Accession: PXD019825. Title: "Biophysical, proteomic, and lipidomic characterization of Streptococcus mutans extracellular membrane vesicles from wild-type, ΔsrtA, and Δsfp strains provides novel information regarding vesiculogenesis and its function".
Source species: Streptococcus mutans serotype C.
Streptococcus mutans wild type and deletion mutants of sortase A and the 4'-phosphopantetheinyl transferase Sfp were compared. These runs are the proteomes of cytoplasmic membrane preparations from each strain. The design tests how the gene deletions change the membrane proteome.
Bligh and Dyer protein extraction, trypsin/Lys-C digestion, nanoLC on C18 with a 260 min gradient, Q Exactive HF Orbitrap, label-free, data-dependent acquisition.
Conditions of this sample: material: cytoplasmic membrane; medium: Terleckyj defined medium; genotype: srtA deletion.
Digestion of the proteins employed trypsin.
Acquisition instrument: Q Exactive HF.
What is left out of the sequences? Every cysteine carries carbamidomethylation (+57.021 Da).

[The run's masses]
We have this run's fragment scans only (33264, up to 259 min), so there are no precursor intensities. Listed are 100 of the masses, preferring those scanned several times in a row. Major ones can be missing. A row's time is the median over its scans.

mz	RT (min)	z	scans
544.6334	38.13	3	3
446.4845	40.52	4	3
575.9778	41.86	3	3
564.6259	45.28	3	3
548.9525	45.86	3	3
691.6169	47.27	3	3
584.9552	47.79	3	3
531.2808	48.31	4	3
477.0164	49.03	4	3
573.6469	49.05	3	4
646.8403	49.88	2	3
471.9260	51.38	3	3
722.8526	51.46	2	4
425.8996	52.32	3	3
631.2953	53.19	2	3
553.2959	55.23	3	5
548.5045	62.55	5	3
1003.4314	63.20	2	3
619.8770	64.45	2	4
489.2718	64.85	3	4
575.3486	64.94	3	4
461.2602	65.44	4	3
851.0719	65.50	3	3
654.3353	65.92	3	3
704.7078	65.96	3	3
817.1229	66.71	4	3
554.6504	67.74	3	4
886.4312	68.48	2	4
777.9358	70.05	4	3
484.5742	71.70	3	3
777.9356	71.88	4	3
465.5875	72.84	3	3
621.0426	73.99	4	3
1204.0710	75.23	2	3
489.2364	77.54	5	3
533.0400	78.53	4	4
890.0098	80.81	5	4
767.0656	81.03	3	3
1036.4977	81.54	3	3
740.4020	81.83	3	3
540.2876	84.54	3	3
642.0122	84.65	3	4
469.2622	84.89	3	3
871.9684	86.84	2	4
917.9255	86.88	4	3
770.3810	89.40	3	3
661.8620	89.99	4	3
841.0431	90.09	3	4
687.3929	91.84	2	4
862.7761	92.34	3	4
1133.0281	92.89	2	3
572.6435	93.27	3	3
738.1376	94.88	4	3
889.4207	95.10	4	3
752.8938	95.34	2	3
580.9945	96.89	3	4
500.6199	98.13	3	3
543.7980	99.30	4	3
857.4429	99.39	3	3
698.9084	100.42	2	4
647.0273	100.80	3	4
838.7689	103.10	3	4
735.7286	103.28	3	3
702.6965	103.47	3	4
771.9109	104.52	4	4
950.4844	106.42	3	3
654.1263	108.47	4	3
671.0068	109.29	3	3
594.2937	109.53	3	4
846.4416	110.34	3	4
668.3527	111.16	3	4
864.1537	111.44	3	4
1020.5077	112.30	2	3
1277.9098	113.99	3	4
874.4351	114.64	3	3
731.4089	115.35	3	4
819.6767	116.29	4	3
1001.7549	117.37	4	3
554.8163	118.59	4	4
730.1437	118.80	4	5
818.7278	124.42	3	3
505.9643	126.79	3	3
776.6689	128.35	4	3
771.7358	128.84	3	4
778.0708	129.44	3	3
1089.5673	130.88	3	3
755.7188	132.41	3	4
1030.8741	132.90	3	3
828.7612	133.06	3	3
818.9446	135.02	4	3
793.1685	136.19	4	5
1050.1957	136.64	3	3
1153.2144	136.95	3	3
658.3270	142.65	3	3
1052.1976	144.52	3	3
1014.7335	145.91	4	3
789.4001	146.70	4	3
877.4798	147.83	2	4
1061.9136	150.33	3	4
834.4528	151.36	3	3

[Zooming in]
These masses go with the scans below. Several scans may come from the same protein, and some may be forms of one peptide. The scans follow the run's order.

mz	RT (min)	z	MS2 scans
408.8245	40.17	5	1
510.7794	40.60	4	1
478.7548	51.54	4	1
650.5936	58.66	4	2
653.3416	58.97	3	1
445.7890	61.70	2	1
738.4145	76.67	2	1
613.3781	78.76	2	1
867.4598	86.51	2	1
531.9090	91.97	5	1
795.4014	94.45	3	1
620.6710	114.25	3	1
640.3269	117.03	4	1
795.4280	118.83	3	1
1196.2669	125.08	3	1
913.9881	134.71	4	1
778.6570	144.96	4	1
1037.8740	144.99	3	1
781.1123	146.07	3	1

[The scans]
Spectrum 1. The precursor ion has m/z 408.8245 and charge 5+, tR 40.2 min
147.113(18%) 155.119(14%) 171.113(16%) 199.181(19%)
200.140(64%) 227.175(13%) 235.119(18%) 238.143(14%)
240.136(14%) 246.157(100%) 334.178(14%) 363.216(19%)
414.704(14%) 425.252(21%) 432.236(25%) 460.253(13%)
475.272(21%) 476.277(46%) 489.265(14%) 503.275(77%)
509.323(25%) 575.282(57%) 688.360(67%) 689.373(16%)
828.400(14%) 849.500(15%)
Match: ILYGMNELGVTPDKPHKK, possible
Peak assignments: y1 147.113, a2 199.181, b2 227.175, y7²⁺ 425.252, y4 509.323, y7 849.500
Likely interfering peptide: FRQALAEKLDVDAR [z=4] - y2 246.157, b3 432.236, y4 460.253, b4 503.275, y5 575.282

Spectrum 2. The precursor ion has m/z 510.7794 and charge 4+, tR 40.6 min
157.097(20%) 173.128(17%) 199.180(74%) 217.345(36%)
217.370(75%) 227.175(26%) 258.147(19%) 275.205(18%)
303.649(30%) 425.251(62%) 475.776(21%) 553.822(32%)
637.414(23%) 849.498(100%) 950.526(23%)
Match: ILYGMNELGVTPDKPHKK, probable
Peak assignments: int(GV) 157.097, a2 199.180, b2 227.175, int(GVT) 258.147, y2 275.205, y7²⁺ 425.251, y8²⁺ 475.776, y10²⁺ 553.822, y5 637.414, y7 849.498, y8 950.526

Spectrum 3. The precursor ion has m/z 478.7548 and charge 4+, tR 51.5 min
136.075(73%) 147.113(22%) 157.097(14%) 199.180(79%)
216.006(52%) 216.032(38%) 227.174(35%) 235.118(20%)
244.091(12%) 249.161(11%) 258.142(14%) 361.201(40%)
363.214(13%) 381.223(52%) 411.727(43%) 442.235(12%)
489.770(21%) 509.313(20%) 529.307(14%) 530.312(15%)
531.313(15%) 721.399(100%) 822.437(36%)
Against scan 2, the neutral mass is about 128.10 Da lighter. The peaks in common include scan 2's b2. Shifted by that mass, divided by the ion's charge: that scan's y5 to 509.313 (y4 here), y7 to 721.399 (y6 here), y7²⁺ to 361.201 (y6²⁺ here), y8 to 822.437 (y7 here), y8²⁺ to 411.727 (y7²⁺ here).
Match: ILYGMNELGVTPDKPHK, probable
Peak assignments: Imm-Y 136.075, y1 147.113, int(GV) 157.097, a2 199.180, b2 227.174, int(PH) 235.118, int(NE) 244.091, int(GVT) 258.142, y6²⁺ 361.201, y3-H2O 363.214, y3 381.223, y7²⁺ 411.727, y9²⁺ 489.770, y4 509.313, y6 721.399, y7 822.437

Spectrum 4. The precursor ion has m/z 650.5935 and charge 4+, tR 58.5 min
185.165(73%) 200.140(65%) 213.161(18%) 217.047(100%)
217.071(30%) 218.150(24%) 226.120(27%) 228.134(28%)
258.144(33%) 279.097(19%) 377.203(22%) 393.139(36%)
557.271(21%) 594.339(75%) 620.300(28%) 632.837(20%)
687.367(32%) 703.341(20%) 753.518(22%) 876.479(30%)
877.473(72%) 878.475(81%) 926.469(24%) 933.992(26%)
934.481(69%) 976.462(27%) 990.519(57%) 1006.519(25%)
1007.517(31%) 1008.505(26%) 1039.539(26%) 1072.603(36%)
Match: KNDYVIGADHIADNRNVLTITEK, probable
Peak assignments: b2-NH3 226.120, y2-H2O 258.144, y3 377.203, int(NDY) 393.139, b10²⁺ 557.271, y10²⁺ 594.339, b5 620.300, y12²⁺ 687.367, y17²⁺ 933.992, b9 976.462, y18²⁺ 990.519

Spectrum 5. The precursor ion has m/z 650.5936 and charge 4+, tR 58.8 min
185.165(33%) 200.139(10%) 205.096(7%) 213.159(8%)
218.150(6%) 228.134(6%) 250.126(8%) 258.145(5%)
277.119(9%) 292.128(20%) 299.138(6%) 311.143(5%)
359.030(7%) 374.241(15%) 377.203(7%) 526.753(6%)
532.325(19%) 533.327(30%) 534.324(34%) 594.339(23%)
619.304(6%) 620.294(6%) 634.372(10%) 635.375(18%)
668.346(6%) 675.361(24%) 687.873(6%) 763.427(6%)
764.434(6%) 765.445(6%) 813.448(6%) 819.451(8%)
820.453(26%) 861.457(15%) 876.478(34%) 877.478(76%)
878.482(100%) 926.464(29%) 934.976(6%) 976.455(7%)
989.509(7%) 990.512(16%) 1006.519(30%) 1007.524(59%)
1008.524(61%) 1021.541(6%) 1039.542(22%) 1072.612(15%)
Same precursor as scan 4 and at about the same time. Shared peaks include scan 4's b5, b9, y3, y10²⁺ and y18²⁺.
Match: KNDYVIGADHIADNRNVLTITEK, possible
Peak assignments: y2-H2O 258.145, y3 377.203, y10²⁺ 594.339, b5 620.294, b8 861.457, b9 976.455, y18²⁺ 990.512

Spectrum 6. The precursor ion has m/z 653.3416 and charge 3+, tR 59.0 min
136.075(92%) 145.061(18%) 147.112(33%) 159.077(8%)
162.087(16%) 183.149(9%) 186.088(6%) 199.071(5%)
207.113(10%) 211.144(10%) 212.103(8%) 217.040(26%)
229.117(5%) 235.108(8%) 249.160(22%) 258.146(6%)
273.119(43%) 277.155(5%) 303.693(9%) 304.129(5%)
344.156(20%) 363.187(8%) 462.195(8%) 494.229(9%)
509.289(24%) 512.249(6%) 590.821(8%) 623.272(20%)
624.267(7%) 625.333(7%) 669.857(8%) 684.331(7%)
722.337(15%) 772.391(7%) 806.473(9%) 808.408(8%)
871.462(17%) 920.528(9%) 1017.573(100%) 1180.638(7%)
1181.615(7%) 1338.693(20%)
Match: SGQAYIGTYPNGDKIFVK, confident
Peak assignments: Imm-Y 136.075, b2 145.061, y1 147.112, int(GT) 159.077, int(GQ) 186.088, int(AY-CO) 207.113, int(PN) 212.103, int(AY) 235.108, int(YI-CO) 249.160, b3 273.119, int(YI) 277.155, b4 344.156, y9²⁺ 509.289, int(PNGDK) 512.249, y10²⁺ 590.821, int(PNGDKI) 625.333, y12²⁺ 669.857, y7 806.473, y8 920.528, y9 1017.573, y10 1180.638, y12 1338.693

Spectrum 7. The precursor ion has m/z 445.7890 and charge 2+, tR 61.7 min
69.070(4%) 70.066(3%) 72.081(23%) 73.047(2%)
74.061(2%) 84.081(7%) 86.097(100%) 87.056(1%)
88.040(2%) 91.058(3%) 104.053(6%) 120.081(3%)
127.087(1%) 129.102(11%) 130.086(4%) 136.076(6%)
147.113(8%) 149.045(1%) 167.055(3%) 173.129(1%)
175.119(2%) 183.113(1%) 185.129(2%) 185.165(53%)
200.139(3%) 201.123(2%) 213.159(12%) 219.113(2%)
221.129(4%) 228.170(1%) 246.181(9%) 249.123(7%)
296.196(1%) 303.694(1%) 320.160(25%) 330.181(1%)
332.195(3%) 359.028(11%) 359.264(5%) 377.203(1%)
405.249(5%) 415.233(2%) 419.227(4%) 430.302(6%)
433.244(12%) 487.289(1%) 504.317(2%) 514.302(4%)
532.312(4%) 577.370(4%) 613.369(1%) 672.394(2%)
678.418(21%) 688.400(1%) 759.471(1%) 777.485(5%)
Match: IVTFALVK, confident
Peak assignments: Imm-V 72.081, Imm-T 74.061, Imm-K-NH3 84.081, Imm-L/I 86.097, Imm-F 120.081, y1-H2O 129.102, y1-NH3 130.086, y1 147.113, int(VT-CO) 173.129, int(VT-H2O) 183.113, int(AL) 185.129, a2 185.165, int(VT) 201.123, b2 213.159, int(FA) 219.113, int(TF-CO) 221.129, y2-H2O 228.170, y2 246.181, int(TF) 249.123, b3-H2O 296.196, int(TFA) 320.160, int(FAL) 332.195, y3 359.264, int(VTFA) 419.227, y4 430.302, int(TFAL) 433.244, a5 504.317, b5-H2O 514.302, b5 532.312, y5 577.370, y6 678.418, y7-H2O 759.471, y7 777.485

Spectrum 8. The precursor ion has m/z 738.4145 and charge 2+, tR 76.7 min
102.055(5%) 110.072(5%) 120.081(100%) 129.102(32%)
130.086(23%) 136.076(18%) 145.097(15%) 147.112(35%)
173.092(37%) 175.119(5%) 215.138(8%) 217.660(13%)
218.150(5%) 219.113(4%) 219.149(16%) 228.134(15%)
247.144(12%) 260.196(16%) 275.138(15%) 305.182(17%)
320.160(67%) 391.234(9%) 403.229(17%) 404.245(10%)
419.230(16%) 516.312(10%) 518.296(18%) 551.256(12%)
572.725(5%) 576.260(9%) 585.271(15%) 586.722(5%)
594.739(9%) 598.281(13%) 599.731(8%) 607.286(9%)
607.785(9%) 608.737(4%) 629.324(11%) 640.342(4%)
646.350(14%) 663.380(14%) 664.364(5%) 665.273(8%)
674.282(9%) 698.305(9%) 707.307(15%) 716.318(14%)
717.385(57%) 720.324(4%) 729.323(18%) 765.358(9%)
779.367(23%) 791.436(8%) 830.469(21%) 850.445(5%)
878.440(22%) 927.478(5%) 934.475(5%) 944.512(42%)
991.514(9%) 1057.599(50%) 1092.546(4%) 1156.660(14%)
Match: TAFVLNIAQNVGTK, confident
Peak assignments: Imm-F 120.081, y1-H2O 129.102, y1-NH3 130.086, a2 145.097, y1 147.112, b2 173.092, int(AF) 219.113, int(FV-CO) 219.149, int(LN) 228.134, int(FV) 247.144, y3 305.182, b3 320.160, a4 391.234, y4 404.245, b4 419.230, y5 518.296, b6-NH3 629.324, b6 646.350, y7 717.385, b8 830.469, y9-NH3 927.478, y9 944.512, y10 1057.599, y11 1156.660

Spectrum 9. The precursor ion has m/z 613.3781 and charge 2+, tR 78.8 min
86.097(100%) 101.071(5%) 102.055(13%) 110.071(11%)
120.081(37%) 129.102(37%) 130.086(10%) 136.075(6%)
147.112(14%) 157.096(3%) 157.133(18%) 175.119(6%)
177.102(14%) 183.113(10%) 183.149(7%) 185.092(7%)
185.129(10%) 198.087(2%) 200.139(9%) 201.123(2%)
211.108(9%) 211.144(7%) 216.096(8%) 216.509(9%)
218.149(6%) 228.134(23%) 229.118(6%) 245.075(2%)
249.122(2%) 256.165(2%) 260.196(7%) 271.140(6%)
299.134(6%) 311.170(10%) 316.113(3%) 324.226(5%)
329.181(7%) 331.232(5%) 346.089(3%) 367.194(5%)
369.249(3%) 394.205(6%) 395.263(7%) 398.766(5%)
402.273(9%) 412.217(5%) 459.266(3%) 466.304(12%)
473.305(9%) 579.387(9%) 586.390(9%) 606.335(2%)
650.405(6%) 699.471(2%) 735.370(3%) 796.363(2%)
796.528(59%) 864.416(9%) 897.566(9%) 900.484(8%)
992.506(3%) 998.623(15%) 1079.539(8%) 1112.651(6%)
Match: INTTPILAALAK, confident
Peak assignments: Imm-L/I 86.097, y1-H2O 129.102, y1-NH3 130.086, y1 147.112, int(PI-CO) 183.149, int(NT-H2O) 198.087, a2 200.139, y2-NH3 201.123, b2-NH3 211.108, int(PI) 211.144, int(NT) 216.096, y2 218.149, b2 228.134, int(LAA) 256.165, b3-H2O 311.170, int(PIL) 324.226, b3 329.181, y3 331.232, int(ILAA) 369.249, int(PILA) 395.263, y8²⁺ 398.766, y4 402.273, b4-H2O 412.217, y5 473.305, int(PILAAL) 579.387, y6 586.390, y7 699.471, y8 796.528, y9 897.566, y10 998.623, y11 1112.651
Likely interfering peptide: AIIDEAFSKEEFAAAAR [z=3] - y1 175.119, b2 185.129, y5 459.266, y6 606.335, y7 735.370, y8 864.416, y9 992.506, y10 1079.539

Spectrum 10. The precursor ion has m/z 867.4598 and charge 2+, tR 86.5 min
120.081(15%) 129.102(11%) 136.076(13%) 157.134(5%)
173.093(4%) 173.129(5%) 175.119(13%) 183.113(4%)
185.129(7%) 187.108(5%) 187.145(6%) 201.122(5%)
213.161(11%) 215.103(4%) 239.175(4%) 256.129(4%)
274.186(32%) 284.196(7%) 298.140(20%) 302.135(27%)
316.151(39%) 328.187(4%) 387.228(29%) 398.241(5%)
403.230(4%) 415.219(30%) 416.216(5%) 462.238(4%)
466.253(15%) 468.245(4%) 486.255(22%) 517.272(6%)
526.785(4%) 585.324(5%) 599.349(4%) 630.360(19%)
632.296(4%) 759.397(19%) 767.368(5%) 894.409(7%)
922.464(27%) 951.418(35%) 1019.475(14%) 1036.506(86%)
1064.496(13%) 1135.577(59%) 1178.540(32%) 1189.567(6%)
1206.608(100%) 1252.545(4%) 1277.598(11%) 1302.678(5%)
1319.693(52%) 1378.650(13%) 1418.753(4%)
Match: ISDVLAVNYENLEVR, confident
Peak assignments: Imm-Y 136.076, a2 173.129, y1 175.119, b2-H2O 183.113, int(DV-CO) 187.108, b2 201.122, int(VL) 213.161, int(DV) 215.103, y2 274.186, int(VLA) 284.196, b3-H2O 298.140, int(SDV) 302.135, b3 316.151, int(DVL) 328.187, int(LAVN) 398.241, y3 403.230, b4 415.219, b6 599.349, y5 630.360, y6 759.397, y7 922.464, y8-NH3 1019.475, y8 1036.506, y9 1135.577, y10-NH3 1189.567, y10 1206.608, y11-NH3 1302.678, y11 1319.693, y12 1418.753
Likely interfering peptide: LATATVNLGFDDQDVR [z=2] - b2 185.129, y4 517.272, y5 632.296, y8 951.418, y9 1064.496, y10 1178.540, y12 1378.650

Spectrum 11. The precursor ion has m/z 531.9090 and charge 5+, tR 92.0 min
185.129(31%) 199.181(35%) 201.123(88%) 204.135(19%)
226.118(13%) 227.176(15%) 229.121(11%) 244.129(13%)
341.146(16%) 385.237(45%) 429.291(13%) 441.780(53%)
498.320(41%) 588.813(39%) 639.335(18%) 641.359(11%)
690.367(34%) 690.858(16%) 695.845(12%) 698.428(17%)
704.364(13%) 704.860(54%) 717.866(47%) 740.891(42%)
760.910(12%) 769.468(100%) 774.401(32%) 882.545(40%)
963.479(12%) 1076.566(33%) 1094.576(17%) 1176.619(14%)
Match: DLDKITTGLHPDQLIILAARPAVGK, probable
Peak assignments: int(LA) 185.129, int(LI-CO) 199.181, a2 201.123, y2 204.135, int(LI) 227.176, b2 229.121, int(DK) 244.129, int(PDQ) 341.146, y8²⁺ 385.237, y9²⁺ 441.780, y10²⁺ 498.320, y7 698.428, b13²⁺ 717.866, y8 769.468, b14²⁺ 774.401, y9 882.545, b10-H2O 1076.566, b10 1094.576

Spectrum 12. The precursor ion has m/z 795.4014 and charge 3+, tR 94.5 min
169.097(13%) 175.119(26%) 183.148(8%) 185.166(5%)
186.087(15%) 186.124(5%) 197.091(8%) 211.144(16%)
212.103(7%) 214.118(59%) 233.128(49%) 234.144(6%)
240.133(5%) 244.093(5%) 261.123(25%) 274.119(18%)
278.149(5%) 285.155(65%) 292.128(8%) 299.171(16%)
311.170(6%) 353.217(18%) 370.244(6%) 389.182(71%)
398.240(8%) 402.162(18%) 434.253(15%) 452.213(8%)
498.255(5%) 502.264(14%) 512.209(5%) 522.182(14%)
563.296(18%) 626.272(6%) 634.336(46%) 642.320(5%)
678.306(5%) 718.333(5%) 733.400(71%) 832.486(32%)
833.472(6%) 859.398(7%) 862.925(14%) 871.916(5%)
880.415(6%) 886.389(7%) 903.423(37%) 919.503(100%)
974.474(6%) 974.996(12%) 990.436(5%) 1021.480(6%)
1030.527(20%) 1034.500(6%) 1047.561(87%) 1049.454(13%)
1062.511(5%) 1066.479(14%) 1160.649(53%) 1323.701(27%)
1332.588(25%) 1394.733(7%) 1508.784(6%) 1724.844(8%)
Match: SAPYQISENAYLQSVVAEMKR, confident
Peak assignments: int(AP) 169.097, y1 175.119, int(NA) 186.087, int(PY-CO) 233.128, int(EN) 244.093, int(PY) 261.123, int(YQ) 292.128, int(PYQ) 389.182, int(SENA) 402.162, y3 434.253, int(PYQI) 502.264, y4 563.296, y5 634.336, b6-H2O 642.320, y6 733.400, y7 832.486, b8-NH3 859.398, y15²⁺ 862.925, y8 919.503, y17-NH3²⁺ 974.996, b9 990.436, y9-NH3 1030.527, y9 1047.561, y10 1160.649, y11 1323.701, y12 1394.733, y13 1508.784, y15 1724.844

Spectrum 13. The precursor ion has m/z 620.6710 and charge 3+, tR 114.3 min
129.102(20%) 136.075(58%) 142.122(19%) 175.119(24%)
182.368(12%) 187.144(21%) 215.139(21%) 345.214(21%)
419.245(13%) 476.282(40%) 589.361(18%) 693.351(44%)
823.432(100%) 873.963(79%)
Match: ITVINDM[Oxidation]AQKQLNVTR, possible
Peak assignments: y1 175.119, a2 187.144, b2 215.139, y14²⁺ 823.432, y15²⁺ 873.963

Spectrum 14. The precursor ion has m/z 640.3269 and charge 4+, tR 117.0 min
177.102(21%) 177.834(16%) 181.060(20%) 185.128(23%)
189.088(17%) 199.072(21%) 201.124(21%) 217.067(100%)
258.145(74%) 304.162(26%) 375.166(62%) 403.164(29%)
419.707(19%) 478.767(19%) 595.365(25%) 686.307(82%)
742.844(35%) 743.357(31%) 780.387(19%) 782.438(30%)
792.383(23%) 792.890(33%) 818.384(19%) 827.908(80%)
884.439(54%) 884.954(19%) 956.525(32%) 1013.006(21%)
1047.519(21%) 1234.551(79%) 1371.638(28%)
Match: ESGFISGLIAVLHDATEQEKEER, probable
Peak assignments: int(IA) 185.128, a2 189.088, b2-H2O 199.072, int(IS) 201.124, int(EK) 258.145, y2 304.162, b4-H2O 403.164, y11²⁺ 686.307, y12²⁺ 742.844, y13²⁺ 792.383, y13²⁺ iso1 792.890, y6 818.384, y14²⁺ 827.908, y15²⁺ 884.439, y18²⁺ 1013.006, y10 1234.551, y11 1371.638

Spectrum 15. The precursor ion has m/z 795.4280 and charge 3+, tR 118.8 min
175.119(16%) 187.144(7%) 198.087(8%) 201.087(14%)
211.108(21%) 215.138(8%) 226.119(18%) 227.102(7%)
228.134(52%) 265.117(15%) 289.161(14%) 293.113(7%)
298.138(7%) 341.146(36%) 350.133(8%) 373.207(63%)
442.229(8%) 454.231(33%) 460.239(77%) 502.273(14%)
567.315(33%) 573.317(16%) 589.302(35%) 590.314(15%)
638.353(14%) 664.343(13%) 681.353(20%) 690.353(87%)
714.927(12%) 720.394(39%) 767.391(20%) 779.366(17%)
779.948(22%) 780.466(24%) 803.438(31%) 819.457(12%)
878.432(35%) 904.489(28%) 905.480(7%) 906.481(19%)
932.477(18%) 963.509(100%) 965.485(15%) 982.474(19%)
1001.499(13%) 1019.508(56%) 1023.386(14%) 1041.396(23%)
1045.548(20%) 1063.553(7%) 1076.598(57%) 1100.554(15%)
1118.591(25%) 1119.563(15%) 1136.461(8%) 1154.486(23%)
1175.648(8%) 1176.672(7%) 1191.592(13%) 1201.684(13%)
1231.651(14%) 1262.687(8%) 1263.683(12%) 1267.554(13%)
Match: VQPQDLIAEQSVLGSVFISPEK, confident
Peak assignments: b2-NH3 211.108, b2 228.134, int(PQD) 341.146, y3 373.207, y4-H2O 442.229, y4 460.239, int(PQDLI) 567.315, y5 573.317, b6-NH3 664.343, b6 681.353, y6 720.394, y7 819.457, y8 906.481, y9 963.509, y10 1076.598, y11 1175.648, b11-H2O 1191.592, y12 1262.687, y12 iso1 1263.683

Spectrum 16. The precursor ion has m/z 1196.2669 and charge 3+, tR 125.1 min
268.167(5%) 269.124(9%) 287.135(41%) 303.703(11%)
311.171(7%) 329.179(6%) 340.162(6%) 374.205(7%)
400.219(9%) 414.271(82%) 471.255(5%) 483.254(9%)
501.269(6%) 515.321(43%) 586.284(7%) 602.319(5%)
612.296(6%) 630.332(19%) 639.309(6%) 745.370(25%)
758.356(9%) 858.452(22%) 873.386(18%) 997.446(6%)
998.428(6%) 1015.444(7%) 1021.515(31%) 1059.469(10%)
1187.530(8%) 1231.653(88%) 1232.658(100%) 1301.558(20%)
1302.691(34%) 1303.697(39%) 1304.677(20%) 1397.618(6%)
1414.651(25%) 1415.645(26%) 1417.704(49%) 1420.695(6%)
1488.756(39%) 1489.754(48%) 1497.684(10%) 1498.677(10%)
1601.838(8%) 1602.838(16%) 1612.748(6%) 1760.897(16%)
Match: TGQLTEQDWQNITLAQGTLADAPIYIDDTPGIK, confident
Peak assignments: int(PGI) 268.167, b3-H2O 269.124, b3 287.135, int(NIT-H2O) 311.171, int(NIT) 329.179, int(PIY) 374.205, b4 400.219, y4 414.271, b5-H2O 483.254, b5 501.269, y5 515.321, int(PIYID) 602.319, b6-H2O 612.296, y7 745.370, b7 758.356, y8 858.452, b8 873.386, y9 1021.515, b9 1059.469, b10 1187.530, y11 1231.653, y11 iso1 1232.658, b11 1301.558, y12 1302.691, y12 iso1 1303.697, b12-NH3 1397.618, b12 1414.651, b12 iso1 1415.645, y13 1417.704, y14 1488.756, y14 iso1 1489.754, b13-H2O 1497.684, b13-NH3 1498.677, y15 1601.838

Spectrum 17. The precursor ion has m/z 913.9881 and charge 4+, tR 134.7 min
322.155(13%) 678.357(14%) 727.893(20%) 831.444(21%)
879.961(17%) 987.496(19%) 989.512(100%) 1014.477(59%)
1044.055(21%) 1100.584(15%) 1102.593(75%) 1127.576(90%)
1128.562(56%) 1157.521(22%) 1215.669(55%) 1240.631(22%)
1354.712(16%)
Match: ALSLRDNDELINVLLTN[Deamidated]GQEDIIIGTHLGYSVR, likely; alternatively ALSLRDNDELINVLLTNGQ[Deamidated]EDIIIGTHLGYSVR, unlikely
Peak assignments (best match): y7 831.444, y18²⁺ 987.496, y9 989.512, b9 1014.477, y19²⁺ 1044.055, y20²⁺ 1100.584, y10 1102.593, b10 1127.576, y11 1215.669, b11 1240.631, b12 1354.712

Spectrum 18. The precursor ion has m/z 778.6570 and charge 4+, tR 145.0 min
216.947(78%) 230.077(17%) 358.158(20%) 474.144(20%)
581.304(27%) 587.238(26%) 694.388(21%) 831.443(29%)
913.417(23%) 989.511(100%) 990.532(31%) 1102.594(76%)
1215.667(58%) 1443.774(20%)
Match: DNDELINVLLTNGQEDIIIGTHLGYSVR, probable
Peak assignments: b2 230.077, int(DEL) 358.158, b4 474.144, y5 581.304, b5 587.238, y6 694.388, y7 831.443, b8 913.417, y9 989.511, y10 1102.594, y11 1215.667, y13 1443.774

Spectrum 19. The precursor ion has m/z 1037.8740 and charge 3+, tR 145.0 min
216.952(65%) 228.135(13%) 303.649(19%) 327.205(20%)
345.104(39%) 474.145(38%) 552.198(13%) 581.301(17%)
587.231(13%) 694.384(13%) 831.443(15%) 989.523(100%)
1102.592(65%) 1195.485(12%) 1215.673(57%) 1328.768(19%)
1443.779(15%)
Same neutral mass as scan 18, at another charge and at about the same time. The peaks in common include scan 18's b5, y5, y6, y7, y9, y10, y11 and y13.
Match: DNDELINVLLTNGQEDIIIGTHLGYSVR, probable
Peak assignments: int(IN) 228.135, b3 345.104, b4 474.145, y5 581.301, b5 587.231, y6 694.384, y7 831.443, y9 989.523, y10 1102.592, y11 1215.673, y12 1328.768, y13 1443.779

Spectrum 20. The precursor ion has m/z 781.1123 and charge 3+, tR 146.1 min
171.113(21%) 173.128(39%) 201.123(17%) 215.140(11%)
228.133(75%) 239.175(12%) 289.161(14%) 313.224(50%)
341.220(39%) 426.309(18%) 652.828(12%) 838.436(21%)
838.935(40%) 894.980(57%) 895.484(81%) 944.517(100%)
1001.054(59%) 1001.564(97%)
Match: GLGLIVIDYLQLITGTRPENR, probable
Peak assignments: b2 171.113, int(IT) 215.140, b3 228.133, y2 289.161, a4 313.224, b4 341.220, y14²⁺ 838.436, y14²⁺ iso1 838.935, y15²⁺ 894.980, y15²⁺ iso1 895.484, y16²⁺ 944.517, y17²⁺ 1001.054, y17²⁺ iso1 1001.564

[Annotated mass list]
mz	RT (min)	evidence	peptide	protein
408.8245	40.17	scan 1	ILYGMNELGVTPDKPHKK (uncertain)	gyrA, if the peptide is right
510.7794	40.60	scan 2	ILYGMNELGVTPDKPHKK	gyrA
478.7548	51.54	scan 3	ILYGMNELGVTPDKPHK	gyrA
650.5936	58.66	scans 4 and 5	KNDYVIGADHIADNRNVLTITEK	gyrA
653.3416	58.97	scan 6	SGQAYIGTYPNGDKIFVK	Phosphotransferase family protein (A0AAX1K1D4)
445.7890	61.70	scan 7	IVTFALVK	gyrA
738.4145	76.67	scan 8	TAFVLNIAQNVGTK	dnaB
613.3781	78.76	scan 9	INTTPILAALAK	Phosphotransferase family protein (A0AAX1K1D4)
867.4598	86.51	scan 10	ISDVLAVNYENLEVR	dnaB
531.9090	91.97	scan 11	DLDKITTGLHPDQLIILAARPAVGK	dnaB
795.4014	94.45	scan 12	SAPYQISENAYLQSVVAEMKR	Phosphotransferase family protein (A0AAX1K1D4)
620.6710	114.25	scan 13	ITVINDM[Oxidation]AQKQLNVTR (uncertain)	vicK, if the peptide is right
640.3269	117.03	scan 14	ESGFISGLIAVLHDATEQEKEER	vicK
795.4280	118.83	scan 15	VQPQDLIAEQSVLGSVFISPEK	dnaB
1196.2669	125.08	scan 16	TGQLTEQDWQNITLAQGTLADAPIYIDDTPGIK	dnaB
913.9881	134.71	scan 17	ALSLRDNDELINVLLTN[Deamidated]GQEDIIIGTHLGYSVR (site uncertain)	gyrA
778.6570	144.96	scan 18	DNDELINVLLTNGQEDIIIGTHLGYSVR	gyrA
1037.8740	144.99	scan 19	DNDELINVLLTNGQEDIIIGTHLGYSVR	gyrA
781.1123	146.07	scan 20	GLGLIVIDYLQLITGTRPENR	dnaB

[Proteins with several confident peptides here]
- Scans 2, 3, 4, 7, 17, 18 and 19: 6 peptides of DNA gyrase subunit A (gyrA, A0A0E4G0D7). These scans cover residues 51-68, 643-675, 698-720 and 803-810 of its 825 residues. Scans 1 and 5 may belong here too.
- Scans 6, 9 and 12: 3 peptides of Phosphotransferase family protein (IGS65_005795, A0AAX1K1D4). These scans cover residues 17-46 and 123-143 of its 260 residues.
- Scans 8, 10, 11, 15, 16 and 20: 6 peptides of Replicative DNA helicase (dnaB, A0AAX1K1S2). These scans cover residues 9-30, 162-176, 192-230, 265-297 and 315-335 of its 454 residues.